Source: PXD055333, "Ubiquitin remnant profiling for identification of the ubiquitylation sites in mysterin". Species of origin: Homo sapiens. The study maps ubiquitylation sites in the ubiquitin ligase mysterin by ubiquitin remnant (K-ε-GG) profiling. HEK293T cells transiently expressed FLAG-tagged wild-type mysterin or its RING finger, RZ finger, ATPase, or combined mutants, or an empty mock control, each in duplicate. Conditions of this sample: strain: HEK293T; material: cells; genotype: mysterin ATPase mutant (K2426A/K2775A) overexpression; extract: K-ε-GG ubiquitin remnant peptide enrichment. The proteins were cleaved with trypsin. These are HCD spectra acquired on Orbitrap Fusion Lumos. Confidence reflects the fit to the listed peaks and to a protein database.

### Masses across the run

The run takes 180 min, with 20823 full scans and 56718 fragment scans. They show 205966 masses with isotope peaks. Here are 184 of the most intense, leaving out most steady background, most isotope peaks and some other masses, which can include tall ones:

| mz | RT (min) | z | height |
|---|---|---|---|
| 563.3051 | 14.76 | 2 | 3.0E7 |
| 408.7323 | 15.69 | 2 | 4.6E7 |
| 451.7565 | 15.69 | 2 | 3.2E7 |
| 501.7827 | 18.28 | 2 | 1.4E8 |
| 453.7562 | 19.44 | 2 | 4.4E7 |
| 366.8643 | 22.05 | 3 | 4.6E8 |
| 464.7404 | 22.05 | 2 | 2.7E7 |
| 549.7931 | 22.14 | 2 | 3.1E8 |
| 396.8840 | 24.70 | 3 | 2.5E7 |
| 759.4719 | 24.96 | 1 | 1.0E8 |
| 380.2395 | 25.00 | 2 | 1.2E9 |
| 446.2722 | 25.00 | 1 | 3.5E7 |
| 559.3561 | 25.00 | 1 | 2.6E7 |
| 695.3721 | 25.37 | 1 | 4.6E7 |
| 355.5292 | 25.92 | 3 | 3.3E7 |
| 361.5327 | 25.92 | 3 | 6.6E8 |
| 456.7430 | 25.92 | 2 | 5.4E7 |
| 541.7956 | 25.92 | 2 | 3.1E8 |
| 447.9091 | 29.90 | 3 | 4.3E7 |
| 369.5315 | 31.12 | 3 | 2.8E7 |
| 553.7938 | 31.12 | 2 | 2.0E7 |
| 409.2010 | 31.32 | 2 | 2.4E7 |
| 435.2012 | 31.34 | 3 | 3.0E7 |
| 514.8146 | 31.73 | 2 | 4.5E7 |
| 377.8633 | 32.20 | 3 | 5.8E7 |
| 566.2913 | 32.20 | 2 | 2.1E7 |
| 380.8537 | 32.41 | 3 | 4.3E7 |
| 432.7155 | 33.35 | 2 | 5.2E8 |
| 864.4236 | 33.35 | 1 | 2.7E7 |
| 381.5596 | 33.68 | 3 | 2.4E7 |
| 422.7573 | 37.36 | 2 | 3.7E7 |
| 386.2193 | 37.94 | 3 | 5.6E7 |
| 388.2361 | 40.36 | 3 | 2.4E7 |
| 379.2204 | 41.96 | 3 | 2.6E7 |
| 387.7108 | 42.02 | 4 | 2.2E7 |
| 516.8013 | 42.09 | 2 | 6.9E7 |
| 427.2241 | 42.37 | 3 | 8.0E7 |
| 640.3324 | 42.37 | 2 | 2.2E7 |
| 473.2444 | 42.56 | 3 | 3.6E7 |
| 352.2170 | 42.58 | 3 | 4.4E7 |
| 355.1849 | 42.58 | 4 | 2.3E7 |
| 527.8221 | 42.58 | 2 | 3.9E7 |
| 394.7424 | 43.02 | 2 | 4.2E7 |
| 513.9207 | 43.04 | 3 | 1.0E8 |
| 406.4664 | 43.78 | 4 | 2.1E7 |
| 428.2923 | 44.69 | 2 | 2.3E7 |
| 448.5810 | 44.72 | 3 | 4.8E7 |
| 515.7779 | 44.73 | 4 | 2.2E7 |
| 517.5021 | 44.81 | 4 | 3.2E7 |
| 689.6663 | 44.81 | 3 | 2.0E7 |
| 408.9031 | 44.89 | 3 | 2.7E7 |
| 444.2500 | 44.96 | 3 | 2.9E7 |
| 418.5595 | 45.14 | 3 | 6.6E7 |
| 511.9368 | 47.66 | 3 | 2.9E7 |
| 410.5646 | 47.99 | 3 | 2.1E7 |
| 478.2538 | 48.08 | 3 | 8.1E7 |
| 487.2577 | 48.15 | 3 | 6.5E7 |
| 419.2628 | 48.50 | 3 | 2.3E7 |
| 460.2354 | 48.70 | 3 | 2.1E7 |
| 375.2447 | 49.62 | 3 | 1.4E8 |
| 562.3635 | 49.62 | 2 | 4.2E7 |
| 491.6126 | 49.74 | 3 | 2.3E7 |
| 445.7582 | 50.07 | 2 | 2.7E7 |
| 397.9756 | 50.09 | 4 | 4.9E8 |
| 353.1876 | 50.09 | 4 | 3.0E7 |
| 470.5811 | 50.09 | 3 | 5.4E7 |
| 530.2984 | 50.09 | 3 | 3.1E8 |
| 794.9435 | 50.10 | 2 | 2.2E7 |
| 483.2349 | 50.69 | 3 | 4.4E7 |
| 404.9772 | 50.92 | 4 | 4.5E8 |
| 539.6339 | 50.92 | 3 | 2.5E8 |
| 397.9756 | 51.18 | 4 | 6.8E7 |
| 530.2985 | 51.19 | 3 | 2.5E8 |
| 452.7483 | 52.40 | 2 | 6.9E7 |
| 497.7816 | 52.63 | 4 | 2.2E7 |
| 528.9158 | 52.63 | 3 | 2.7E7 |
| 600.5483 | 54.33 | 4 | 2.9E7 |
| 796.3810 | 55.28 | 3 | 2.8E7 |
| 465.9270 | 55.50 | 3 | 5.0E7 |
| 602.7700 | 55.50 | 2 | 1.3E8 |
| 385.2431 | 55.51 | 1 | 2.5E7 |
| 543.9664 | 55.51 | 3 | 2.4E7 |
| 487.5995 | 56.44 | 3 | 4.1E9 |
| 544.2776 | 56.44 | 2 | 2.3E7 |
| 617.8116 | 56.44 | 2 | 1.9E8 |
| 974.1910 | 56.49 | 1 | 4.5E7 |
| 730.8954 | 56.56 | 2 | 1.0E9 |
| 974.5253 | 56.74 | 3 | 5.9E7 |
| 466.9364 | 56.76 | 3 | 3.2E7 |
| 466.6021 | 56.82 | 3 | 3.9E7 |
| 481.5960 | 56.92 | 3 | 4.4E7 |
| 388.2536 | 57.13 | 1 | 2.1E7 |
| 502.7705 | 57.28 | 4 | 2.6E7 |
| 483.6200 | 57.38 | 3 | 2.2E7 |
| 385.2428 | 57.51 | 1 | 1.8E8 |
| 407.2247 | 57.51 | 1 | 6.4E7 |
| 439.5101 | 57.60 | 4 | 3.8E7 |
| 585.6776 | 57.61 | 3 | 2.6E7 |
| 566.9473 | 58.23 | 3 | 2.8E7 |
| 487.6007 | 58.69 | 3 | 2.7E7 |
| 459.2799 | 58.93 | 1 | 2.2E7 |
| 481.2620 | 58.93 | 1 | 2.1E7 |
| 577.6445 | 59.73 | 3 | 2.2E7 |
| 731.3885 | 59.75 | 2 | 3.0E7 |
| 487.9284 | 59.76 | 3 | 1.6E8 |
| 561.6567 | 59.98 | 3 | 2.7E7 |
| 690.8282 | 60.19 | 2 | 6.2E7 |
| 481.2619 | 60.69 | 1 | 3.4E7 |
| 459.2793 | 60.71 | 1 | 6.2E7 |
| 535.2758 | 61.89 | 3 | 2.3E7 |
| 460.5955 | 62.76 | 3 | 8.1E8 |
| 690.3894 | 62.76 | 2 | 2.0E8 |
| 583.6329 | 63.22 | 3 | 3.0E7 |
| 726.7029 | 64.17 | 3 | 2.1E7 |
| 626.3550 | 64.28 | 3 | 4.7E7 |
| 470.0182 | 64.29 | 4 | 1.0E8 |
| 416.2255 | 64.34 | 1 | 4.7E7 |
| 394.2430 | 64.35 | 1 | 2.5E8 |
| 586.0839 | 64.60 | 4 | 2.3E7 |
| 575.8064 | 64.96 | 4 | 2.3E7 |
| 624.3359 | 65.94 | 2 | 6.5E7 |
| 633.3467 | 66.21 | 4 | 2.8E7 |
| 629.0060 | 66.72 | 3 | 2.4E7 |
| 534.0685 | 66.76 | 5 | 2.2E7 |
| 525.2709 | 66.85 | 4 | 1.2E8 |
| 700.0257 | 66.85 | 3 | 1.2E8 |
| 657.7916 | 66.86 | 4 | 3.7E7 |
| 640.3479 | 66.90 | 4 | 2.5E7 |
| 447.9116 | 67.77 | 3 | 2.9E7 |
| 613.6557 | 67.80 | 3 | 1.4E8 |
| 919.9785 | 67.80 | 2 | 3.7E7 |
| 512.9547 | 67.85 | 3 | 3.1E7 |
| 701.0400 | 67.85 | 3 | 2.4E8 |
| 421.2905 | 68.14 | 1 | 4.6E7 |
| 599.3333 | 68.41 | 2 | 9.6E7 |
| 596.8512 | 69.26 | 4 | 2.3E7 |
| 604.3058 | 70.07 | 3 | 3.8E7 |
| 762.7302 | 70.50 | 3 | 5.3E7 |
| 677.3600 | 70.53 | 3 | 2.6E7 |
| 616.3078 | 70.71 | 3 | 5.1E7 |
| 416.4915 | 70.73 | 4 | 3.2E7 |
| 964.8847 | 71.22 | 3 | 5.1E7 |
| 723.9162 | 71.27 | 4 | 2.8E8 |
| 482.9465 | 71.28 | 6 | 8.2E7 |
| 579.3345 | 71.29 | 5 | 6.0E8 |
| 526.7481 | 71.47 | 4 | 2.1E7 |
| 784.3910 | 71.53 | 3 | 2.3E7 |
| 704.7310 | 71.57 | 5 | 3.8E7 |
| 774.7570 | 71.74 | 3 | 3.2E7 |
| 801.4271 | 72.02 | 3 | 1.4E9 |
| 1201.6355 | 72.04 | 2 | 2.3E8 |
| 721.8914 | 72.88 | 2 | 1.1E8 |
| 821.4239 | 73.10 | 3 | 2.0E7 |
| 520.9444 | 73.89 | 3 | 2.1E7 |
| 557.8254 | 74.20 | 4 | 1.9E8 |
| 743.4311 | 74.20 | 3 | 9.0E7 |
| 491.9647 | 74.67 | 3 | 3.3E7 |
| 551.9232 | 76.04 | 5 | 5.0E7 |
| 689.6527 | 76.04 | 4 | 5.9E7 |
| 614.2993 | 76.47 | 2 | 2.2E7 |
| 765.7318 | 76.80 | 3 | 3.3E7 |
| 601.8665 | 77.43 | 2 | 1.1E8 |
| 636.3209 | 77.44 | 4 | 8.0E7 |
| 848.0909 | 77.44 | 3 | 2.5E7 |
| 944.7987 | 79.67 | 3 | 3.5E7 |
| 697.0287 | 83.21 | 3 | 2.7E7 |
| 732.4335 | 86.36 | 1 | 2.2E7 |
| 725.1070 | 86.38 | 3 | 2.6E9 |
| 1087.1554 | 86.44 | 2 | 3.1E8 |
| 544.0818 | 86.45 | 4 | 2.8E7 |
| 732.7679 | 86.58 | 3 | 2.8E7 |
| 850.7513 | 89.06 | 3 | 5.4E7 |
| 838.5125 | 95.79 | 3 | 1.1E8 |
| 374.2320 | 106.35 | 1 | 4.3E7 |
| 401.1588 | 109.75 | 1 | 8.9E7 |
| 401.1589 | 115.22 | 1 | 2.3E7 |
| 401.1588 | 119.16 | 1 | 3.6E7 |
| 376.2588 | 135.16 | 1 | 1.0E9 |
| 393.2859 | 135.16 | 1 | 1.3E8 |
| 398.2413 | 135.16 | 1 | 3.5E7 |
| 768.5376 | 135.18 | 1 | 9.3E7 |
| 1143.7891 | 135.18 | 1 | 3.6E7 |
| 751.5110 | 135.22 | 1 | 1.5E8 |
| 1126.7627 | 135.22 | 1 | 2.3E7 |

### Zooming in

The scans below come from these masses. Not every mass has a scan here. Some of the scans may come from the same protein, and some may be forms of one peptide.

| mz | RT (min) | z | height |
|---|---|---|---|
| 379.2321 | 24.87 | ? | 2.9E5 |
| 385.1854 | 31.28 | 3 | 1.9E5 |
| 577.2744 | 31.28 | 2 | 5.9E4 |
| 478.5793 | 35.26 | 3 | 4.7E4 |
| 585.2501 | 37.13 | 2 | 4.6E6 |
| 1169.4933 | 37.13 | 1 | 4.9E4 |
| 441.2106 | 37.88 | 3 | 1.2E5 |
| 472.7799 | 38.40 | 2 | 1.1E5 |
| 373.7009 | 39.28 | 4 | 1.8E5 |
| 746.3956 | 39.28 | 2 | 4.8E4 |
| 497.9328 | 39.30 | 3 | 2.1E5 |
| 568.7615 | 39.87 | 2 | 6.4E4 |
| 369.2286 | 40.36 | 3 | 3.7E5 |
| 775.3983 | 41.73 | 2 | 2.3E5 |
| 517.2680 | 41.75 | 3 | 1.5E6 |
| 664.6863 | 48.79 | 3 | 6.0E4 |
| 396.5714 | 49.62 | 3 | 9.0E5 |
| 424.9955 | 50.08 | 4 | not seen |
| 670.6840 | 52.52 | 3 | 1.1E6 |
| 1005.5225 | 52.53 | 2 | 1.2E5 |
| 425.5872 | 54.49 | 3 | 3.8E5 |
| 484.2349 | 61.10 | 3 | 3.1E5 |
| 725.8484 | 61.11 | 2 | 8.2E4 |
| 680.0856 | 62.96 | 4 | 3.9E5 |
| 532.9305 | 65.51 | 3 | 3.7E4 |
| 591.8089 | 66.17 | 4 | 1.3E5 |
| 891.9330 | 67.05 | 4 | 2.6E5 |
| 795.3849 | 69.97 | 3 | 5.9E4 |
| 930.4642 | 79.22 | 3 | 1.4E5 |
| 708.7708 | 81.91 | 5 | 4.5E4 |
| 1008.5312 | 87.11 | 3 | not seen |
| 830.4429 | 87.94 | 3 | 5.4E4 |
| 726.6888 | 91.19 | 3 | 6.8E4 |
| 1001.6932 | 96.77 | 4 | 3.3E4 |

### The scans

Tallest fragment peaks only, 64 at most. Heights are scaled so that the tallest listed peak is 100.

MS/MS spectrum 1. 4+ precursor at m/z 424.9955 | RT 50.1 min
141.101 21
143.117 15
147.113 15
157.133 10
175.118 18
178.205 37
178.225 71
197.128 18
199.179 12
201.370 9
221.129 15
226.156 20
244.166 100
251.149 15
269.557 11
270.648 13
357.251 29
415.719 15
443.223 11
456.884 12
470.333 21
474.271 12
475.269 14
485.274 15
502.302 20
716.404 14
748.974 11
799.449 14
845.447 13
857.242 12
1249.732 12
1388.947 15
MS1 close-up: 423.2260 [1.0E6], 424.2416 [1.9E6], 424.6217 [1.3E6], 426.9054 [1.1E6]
Fragment matches:
ion	m/z
y1	147.113
y2-H2O	226.156
y2	244.166
y3	357.251
y4	470.333
b4	485.274
Putative IDs:
  KIDQK(gg)AVDSQILPK, probability 75%
  K(gg)IDQKAVDSQILPK, probability 10%

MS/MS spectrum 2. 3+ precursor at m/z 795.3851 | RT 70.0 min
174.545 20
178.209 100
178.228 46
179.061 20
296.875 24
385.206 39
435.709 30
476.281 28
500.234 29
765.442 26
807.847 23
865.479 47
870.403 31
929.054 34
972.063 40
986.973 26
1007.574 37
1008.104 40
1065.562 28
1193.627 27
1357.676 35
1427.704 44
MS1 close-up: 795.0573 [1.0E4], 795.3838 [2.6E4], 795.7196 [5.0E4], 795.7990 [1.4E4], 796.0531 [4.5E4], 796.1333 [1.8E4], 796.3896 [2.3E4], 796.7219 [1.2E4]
Fragment matches:
ion	m/z
y3	476.281
b5	500.234
y6	865.479
y8	1065.562
y9	1193.627
y11	1427.704
Putative IDs:
  (pyro)-QTTVSNSQQAYQEAFEISK(gg)K, probability 85%

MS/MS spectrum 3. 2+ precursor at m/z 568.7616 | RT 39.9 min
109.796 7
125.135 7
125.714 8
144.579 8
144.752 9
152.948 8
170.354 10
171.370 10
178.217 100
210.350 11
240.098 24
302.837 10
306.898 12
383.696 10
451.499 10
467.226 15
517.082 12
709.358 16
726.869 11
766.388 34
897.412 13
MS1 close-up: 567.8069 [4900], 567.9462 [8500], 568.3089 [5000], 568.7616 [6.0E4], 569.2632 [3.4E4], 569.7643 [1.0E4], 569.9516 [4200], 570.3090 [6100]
Fragment matches:
ion	m/z
b2	240.098
y5^2+	383.696
y3	467.226
y4	709.358
y5	766.388
Putative IDs:
  (pyro)-QQMGK(gg)EYR, probability 99%

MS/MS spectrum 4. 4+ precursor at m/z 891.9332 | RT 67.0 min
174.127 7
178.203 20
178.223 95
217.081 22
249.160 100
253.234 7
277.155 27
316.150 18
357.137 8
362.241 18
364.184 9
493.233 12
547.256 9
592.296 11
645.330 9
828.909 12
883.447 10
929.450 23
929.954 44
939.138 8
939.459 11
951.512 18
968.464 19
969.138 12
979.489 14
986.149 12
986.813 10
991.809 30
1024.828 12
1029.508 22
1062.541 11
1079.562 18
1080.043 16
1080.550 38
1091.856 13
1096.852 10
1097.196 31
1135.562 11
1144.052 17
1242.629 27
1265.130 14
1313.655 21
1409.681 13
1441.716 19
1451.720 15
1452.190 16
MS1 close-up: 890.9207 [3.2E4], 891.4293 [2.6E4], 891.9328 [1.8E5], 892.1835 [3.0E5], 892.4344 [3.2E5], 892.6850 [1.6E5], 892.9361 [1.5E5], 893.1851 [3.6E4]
Fragment matches:
ion	m/z
int SE	217.081
a2	249.160
b2	277.155
int SEV	316.150
y3	362.241
b3	364.184
b4	493.233
b5	592.296
b6-H2O	645.330
y14^2+	828.909
y16^2+	929.450
y16^2+ isotope	929.954
y24^3+	939.138
y8	951.512
y26^3+	991.809
y27^3+	1024.828
y18^2+	1029.508
y9-NH3	1062.541
y9	1079.562
y19^2+	1080.043
y19^2+ isotope	1080.550
y29^3+	1096.852
y20-NH3^2+	1135.562
y20^2+	1144.052
y10	1242.629
y21^2+	1265.130
y11	1313.655
y12	1441.716
y25^2+	1451.720
Putative IDs:
  YLSEVASGDNK(gg)QTTVSNSQQAYQEAFEISKK, probability 99%

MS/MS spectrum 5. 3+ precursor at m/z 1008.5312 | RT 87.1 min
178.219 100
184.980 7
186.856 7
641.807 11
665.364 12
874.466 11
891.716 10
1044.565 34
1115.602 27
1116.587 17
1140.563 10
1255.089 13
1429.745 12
Fragment matches:
ion	m/z
b11^2+	641.807
b6	665.364
y7	874.466
y9	1044.565
y10	1115.602
Putative IDs:
  SVLHEVMEQQTLSIAK(gg)AGIIC(cam)QLNAR, probability 60%

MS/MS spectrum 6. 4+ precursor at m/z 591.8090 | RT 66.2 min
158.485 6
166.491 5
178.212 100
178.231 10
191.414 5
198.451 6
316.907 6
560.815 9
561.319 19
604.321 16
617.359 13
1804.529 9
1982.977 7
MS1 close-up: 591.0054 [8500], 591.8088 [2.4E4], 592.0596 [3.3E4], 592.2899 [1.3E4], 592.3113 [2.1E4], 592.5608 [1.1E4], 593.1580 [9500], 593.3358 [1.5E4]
Fragment matches:
ion	m/z
y9^2+	560.815
y5	604.321
y10^2+	617.359
Putative IDs:
  SPSQK(gg)EC(cam)TVLFQIKPQGFR, probability 60%

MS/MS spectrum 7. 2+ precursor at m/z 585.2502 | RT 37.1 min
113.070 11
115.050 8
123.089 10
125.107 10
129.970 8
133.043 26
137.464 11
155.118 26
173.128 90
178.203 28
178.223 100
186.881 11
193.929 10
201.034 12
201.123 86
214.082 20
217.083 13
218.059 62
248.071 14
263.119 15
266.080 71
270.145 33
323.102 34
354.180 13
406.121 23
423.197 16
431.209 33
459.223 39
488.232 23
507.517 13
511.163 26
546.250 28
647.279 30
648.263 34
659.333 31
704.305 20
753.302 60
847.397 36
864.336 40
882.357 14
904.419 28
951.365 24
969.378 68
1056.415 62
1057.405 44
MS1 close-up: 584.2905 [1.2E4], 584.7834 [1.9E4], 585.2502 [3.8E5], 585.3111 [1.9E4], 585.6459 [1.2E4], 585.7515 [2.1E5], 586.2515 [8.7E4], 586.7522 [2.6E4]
Fragment matches:
ion	m/z
immonium C(cam)	133.043
a2	173.128
b2	201.123
int SE	217.083
int GC(cam)	218.059
y2-H2O	248.071
y2	266.080
b3-H2O	270.145
y3	323.102
int GMGC(cam)	406.121
int K(gg)GM	431.209
int SEK(gg)	459.223
int K(gg)GMG	488.232
y5	511.163
int SSEK(gg)	546.250
b5	659.333
y6	753.302
b7	847.397
y7-H2O	864.336
b8	904.419
y8-H2O	951.365
y8	969.378
y9	1056.415
Putative IDs:
  LSSEK(gg)GMGC(cam)S, probability 99%

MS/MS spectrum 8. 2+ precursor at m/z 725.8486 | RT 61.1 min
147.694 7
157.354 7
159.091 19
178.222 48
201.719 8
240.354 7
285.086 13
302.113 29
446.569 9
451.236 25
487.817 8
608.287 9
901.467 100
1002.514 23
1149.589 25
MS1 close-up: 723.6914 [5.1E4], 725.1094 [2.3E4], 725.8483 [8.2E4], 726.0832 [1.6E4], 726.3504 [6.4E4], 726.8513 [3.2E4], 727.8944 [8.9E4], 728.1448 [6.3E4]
Fragment matches:
ion	m/z
immonium W	159.091
b2	302.113
y6^2+	451.236
y6	901.467
y7	1002.514
y8	1149.589
Putative IDs:
  WDFTPC(cam)K(gg)NLR, probability 90%

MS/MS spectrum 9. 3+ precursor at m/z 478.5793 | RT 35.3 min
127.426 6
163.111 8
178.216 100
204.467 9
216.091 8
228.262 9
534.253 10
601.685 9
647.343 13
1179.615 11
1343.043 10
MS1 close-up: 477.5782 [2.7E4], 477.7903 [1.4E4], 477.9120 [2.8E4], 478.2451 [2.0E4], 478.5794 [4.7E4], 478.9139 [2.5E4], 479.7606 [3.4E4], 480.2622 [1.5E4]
Fragment matches:
ion	m/z
y4	534.253
y5	647.343
Putative IDs:
  DK(gg)EATKLTEER, probability 30%
  DKEATK(gg)LTEER, probability 30%

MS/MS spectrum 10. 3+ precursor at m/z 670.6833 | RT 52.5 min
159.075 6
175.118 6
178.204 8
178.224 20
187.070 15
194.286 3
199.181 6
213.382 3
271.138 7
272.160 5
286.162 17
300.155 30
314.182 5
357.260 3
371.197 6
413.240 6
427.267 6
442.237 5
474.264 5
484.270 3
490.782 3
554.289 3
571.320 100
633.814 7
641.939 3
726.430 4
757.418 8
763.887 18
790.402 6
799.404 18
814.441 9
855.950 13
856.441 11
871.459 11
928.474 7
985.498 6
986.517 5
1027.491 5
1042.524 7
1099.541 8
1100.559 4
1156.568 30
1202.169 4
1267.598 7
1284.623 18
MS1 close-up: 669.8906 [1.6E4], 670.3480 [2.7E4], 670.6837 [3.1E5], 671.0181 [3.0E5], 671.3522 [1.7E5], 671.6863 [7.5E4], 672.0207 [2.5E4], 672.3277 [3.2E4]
Fragment matches:
ion	m/z
a2	159.075
y1	175.118
b2	187.070
a3	272.160
y5^2+	286.162
b3	300.155
int AK(gg)	314.182
b4	413.240
int IAK(gg)	427.267
int AK(gg)Q	442.237
y4	474.264
b5	484.270
y5-NH3	554.289
y5	571.320
y15-H2O^2+	633.814
y7	757.418
y16^2+	763.887
y17-H2O^2+	790.402
y17^2+	799.404
y8	814.441
y18^2+	855.950
y9	871.459
y10	928.474
y11	985.498
y12	1042.524
y13	1099.541
y14	1156.568
y15-NH3	1267.598
y15	1284.623
Putative IDs:
  GEIIAK(gg)QGGGGGGGSVPGIER, probability 99%

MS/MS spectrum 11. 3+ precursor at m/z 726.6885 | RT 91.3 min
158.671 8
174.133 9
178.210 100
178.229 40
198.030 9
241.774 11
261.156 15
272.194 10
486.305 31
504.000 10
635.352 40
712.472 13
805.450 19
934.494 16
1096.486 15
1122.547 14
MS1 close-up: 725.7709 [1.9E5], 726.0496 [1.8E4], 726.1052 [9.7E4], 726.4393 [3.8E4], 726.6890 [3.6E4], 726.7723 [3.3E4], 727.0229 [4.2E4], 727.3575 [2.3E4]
Fragment matches:
ion	m/z
y2	261.156
y6	635.352
y8	805.450
y9	934.494
b13-NH3	1096.486
y11	1122.547
Putative IDs:
  GIGMGNIGPAGMGMEGIGFGINK, probability 60%

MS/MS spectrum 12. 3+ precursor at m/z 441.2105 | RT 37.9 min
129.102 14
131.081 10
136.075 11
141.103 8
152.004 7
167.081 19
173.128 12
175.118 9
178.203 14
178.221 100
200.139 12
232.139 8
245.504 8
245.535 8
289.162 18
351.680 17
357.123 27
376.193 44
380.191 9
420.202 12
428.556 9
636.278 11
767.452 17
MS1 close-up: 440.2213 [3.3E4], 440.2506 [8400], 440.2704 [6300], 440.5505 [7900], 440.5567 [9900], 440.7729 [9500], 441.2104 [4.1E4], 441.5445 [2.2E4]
Fragment matches:
ion	m/z
y1	175.118
y2	232.139
y3	289.162
b3-H2O	357.123
y4	376.193
Putative IDs:
  EMNLESK(gg)SGGR, probability 90%

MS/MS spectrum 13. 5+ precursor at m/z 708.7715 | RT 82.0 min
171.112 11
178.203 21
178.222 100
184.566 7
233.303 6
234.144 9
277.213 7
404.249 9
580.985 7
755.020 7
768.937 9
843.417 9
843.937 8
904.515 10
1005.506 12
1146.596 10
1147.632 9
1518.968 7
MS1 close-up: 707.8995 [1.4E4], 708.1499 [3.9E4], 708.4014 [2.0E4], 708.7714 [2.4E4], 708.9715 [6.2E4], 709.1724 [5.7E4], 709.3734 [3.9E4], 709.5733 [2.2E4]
Fragment matches:
ion	m/z
b2	171.112
y2	234.144
y4	404.249
b16-NH3^2+	843.417
y10	1146.596
Putative IDs:
  VANDNAPEHALRPGFLSTFALATDQGSK(gg)LGLSK, probability 60%

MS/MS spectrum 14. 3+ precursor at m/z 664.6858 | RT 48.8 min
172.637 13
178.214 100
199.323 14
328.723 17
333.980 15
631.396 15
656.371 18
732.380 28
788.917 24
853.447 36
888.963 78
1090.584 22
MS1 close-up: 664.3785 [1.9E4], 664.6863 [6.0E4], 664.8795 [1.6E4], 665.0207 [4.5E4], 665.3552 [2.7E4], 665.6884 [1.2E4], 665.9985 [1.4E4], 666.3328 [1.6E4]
Fragment matches:
ion	m/z
y4	631.396
y11^2+	732.380
y12^2+	788.917
y13^2+	853.447
y14^2+	888.963
y8	1090.584
Putative IDs:
  SKAELMEISEDKTK(gg)IR, probability 75%
  SKAELMEISEDK(gg)TKIR, probability 15%

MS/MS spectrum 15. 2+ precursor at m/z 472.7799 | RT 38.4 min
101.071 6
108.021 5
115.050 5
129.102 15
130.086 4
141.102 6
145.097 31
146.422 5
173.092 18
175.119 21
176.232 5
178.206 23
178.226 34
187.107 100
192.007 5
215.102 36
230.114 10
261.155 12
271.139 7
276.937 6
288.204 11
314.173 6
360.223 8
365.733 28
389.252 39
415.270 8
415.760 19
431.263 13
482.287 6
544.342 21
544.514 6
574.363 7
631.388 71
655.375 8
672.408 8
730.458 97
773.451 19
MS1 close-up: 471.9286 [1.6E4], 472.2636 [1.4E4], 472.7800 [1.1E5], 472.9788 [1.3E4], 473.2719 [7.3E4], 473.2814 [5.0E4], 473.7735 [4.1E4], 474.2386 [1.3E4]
Fragment matches:
ion	m/z
y1	175.119
a2	187.107
b2	215.102
y2	288.204
b3	314.173
y5^2+	365.733
y3	389.252
y6^2+	415.270
y4	631.388
y5	730.458
Putative IDs:
  DVVK(gg)TIR, probability 99%

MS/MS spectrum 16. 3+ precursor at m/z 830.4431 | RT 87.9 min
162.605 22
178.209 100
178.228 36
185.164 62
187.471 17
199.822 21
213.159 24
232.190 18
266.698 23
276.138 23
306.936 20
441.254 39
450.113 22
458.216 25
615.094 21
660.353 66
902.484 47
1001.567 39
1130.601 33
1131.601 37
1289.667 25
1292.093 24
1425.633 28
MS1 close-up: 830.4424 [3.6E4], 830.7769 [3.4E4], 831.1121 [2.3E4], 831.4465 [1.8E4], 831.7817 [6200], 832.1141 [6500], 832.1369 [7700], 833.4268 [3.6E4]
Fragment matches:
ion	m/z
a2	185.164
b2	213.159
y6	660.353
y7	902.484
y8	1001.567
y9	1130.601
y9 isotope	1131.601
Putative IDs:
  LVSAGFQTAEELLEVK(gg)PSELSK, probability 60%

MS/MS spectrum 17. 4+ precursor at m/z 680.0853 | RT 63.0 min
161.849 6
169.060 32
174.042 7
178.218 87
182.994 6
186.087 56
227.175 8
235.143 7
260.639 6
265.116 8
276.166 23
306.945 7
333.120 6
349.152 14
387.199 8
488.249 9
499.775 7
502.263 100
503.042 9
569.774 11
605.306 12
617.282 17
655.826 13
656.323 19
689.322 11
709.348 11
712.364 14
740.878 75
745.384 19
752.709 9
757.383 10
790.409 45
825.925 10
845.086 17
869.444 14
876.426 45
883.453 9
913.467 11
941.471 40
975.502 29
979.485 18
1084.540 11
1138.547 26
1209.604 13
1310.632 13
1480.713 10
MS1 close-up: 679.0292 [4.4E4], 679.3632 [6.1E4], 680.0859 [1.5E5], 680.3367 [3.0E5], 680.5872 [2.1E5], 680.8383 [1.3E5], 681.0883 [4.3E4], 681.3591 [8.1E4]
Fragment matches:
ion	m/z
b2-NH3	169.060
b2	186.087
int YT	265.116
y2	276.166
b3	349.152
y3-H2O	387.199
y8^2+	488.249
y4	502.263
y9^2+	569.774
y10^2+	605.306
y5	617.282
y11^2+	655.826
y11^2+ isotope	656.323
y12^2+	712.364
y13^2+	740.878
y6	745.384
y14^2+	790.409
y15^2+	825.925
y16^2+	869.444
y7	876.426
y18^2+	941.471
y8	975.502
y9	1138.547
y10	1209.604
y11	1310.632
Putative IDs:
  GQYTSGK(gg)GSSAVGLTAYVMKDPETR, probability 99%

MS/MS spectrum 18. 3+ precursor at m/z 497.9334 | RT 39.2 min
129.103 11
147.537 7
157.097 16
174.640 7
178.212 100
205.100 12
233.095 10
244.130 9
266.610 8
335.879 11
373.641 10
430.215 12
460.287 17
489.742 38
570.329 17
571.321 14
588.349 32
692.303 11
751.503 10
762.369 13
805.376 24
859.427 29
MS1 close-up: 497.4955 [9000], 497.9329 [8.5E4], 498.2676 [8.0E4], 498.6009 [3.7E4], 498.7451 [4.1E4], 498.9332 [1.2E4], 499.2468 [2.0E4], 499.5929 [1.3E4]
Fragment matches:
ion	m/z
y1-H2O	129.103
a2	205.100
b2	233.095
y3	460.287
y4-NH3	571.321
y4	588.349
b7	805.376
Putative IDs:
  TMDKSELVQK(gg)AK, probability 90%

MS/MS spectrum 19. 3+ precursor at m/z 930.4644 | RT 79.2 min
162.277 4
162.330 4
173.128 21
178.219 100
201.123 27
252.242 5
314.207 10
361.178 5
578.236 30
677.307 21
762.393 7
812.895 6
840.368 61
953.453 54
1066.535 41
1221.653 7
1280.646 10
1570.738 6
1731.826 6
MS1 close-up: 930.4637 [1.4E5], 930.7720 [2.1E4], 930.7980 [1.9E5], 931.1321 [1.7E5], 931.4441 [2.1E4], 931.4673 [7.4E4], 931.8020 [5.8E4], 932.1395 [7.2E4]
Fragment matches:
ion	m/z
a2	173.128
b2	201.123
b3	314.207
y3	361.178
y5	578.236
y6	677.307
b14^2+	812.895
y7	840.368
y8	953.453
y9	1066.535
b10	1221.653
y11	1280.646
y15	1731.826
Putative IDs:
  TVISQSLSK(gg)YSNSDVIIYVGC(cam)GER, probability 99%

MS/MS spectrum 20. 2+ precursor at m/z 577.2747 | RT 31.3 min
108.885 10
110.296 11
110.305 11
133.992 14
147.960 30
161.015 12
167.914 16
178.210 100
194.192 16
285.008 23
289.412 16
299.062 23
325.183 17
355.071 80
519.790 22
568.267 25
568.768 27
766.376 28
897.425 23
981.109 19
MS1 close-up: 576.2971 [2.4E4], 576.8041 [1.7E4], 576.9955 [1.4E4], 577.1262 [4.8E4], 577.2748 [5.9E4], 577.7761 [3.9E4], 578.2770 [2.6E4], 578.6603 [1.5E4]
Fragment matches:
ion	m/z
precursor-H2O^2+	568.267
precursor-NH3^2+	568.768
y5	766.376
y6	897.425
Putative IDs:
  QQMGK(gg)EYR, probability 90%

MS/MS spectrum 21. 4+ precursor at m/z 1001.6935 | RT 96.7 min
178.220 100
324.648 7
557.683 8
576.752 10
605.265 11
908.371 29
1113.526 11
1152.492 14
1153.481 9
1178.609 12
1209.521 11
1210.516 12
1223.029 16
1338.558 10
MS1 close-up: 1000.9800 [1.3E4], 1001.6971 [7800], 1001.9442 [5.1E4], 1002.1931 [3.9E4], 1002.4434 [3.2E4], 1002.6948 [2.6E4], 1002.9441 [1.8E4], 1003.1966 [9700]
Fragment matches:
ion	m/z
y11^2+	576.752
y12^2+	605.265
y9	908.371
b13	1113.526
y11	1152.492
y12	1209.521
y12 isotope	1210.516
y23^2+	1223.029
y13	1338.558
Putative IDs:
  GIGMGNIGPAGMGM(ox)EGIGFGINK(gg)MGGMEGPFGGGMENMGR, probability 15%
  GIGMGNIGPAGMGMEGIGFGINK(gg)M(ox)GGMEGPFGGGMENMGR, probability 15%
  GIGM(ox)GNIGPAGMGMEGIGFGINK(gg)MGGMEGPFGGGMENMGR, probability 10%
  GIGMGNIGPAGM(ox)GMEGIGFGINK(gg)MGGMEGPFGGGMENMGR, probability 10%

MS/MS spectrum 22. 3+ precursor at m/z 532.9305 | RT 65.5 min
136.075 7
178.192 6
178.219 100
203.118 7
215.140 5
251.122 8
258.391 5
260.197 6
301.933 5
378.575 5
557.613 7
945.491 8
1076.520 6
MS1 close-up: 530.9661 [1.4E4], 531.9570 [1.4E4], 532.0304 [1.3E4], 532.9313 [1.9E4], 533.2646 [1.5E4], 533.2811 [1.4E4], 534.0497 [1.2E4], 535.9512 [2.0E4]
Fragment matches:
ion	m/z
a2	251.122
y2	260.197
y7	945.491
y8	1076.520
Putative IDs:
  FMELMQEK(gg)ADLK, probability 85%

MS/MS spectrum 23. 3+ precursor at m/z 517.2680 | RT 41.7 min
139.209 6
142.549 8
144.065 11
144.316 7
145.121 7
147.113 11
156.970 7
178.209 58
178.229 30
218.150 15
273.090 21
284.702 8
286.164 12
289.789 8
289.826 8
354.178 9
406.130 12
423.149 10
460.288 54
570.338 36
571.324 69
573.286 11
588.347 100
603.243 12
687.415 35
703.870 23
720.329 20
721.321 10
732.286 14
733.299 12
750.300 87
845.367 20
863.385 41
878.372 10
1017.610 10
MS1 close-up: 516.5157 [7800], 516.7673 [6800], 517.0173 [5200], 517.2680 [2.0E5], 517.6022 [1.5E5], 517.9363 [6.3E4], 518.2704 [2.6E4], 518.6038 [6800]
Compared with scan 18, the neutral mass is about 58.00 Da heavier. Recurring here: scan 18's y3 and y4. Shifted by that mass: scan 18's b7 to 863.385.
Fragment matches:
ion	m/z
b1	144.065
y1	147.113
y2	218.150
b2-H2O	273.090
y4-NH3^2+	286.164
b3	406.130
y3	460.288
y4-H2O	570.338
y4-NH3	571.324
y4	588.347
b5-H2O	603.243
y5	687.415
y11^2+	703.870
b6-H2O	732.286
b6	750.300
b7-H2O	845.367
b7	863.385
Putative IDs:
  (ac)-TM(ox)DKSELVQK(gg)AK, probability 99%

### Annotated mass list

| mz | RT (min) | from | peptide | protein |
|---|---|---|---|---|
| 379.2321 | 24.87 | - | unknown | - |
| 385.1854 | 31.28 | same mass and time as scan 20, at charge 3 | QQMGK(gg)EYR | YWHAB |
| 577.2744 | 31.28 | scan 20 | QQMGK(gg)EYR | YWHAB |
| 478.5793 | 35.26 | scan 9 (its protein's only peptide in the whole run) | DK(gg)EATKLTEER (only a guess) | FYN, if the peptide is right (rests on one peptide) |
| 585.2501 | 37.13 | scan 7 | LSSEK(gg)GMGC(cam)S | PCBP1 |
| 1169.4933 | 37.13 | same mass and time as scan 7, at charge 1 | LSSEK(gg)GMGC(cam)S | PCBP1 |
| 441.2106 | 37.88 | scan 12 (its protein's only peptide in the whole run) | EMNLESK(gg)SGGR | ZNF512 (rests on one peptide) |
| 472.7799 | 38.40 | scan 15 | DVVK(gg)TIR | TRABD |
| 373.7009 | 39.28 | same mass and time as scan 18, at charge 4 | TMDKSELVQK(gg)AK | YWHAB |
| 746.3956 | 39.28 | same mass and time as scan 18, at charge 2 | TMDKSELVQK(gg)AK | YWHAB |
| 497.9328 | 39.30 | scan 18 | TMDKSELVQK(gg)AK | YWHAB |
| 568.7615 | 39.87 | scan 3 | (pyro)-QQMGK(gg)EYR | YWHAB |
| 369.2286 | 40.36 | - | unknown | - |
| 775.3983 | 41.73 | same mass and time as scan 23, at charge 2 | (ac)-TM(ox)DKSELVQK(gg)AK | YWHAB |
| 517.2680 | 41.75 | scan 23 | (ac)-TM(ox)DKSELVQK(gg)AK | YWHAB |
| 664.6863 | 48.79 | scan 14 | SKAELMEISEDKTK(gg)IR (site uncertain) | SSB |
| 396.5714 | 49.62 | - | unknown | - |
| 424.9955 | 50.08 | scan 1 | KIDQK(gg)AVDSQILPK (site uncertain) | RPL6 |
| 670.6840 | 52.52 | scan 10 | GEIIAK(gg)QGGGGGGGSVPGIER | HNRNPM |
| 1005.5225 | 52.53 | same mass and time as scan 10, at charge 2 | GEIIAK(gg)QGGGGGGGSVPGIER | HNRNPM |
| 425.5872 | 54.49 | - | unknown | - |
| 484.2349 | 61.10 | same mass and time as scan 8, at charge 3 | WDFTPC(cam)K(gg)NLR | ATP6V1A |
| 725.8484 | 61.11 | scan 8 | WDFTPC(cam)K(gg)NLR | ATP6V1A |
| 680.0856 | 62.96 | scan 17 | GQYTSGK(gg)GSSAVGLTAYVMKDPETR | MCM4 |
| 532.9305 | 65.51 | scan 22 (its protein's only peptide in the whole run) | FMELMQEK(gg)ADLK | GOLGA2 (rests on one peptide) |
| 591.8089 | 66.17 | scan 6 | SPSQK(gg)EC(cam)TVLFQIKPQGFR (uncertain) | RAD51C, if the peptide is right |
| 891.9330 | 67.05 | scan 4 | YLSEVASGDNK(gg)QTTVSNSQQAYQEAFEISKK | YWHAB |
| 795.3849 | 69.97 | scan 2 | (pyro)-QTTVSNSQQAYQEAFEISK(gg)K | YWHAB |
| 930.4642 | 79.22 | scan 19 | TVISQSLSK(gg)YSNSDVIIYVGC(cam)GER | ATP6V1A |
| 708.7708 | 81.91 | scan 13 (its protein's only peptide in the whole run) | VANDNAPEHALRPGFLSTFALATDQGSK(gg)LGLSK (uncertain) | LAMTOR3, if the peptide is right (rests on one peptide) |
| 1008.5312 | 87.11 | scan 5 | SVLHEVMEQQTLSIAK(gg)AGIIC(cam)QLNAR (uncertain) | MCM4, if the peptide is right |
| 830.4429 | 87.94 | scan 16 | LVSAGFQTAEELLEVK(gg)PSELSK (uncertain) | RAD51C, if the peptide is right |
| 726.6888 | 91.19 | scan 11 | GIGMGNIGPAGMGMEGIGFGINK (uncertain) | HNRNPM, if the peptide is right |
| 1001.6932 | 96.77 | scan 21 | GIGMGNIGPAGMGM(ox)EGIGFGINK(gg)MGGMEGPFGGGMENMGR (only a guess) | HNRNPM, if the peptide is right |

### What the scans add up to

- Scans 2, 3, 4, 18, 20 and 23: 4 peptides of 14-3-3 protein beta/alpha (YWHAB, P31946). These scans cover residues 2-13, 78-85 and 130-160 of its 246 residues.
- Scans 8 and 19: 2 peptides of V-type proton ATPase catalytic subunit A (ATP6V1A, P38606). These scans cover residues 133-142 and 257-280 of its 617 residues.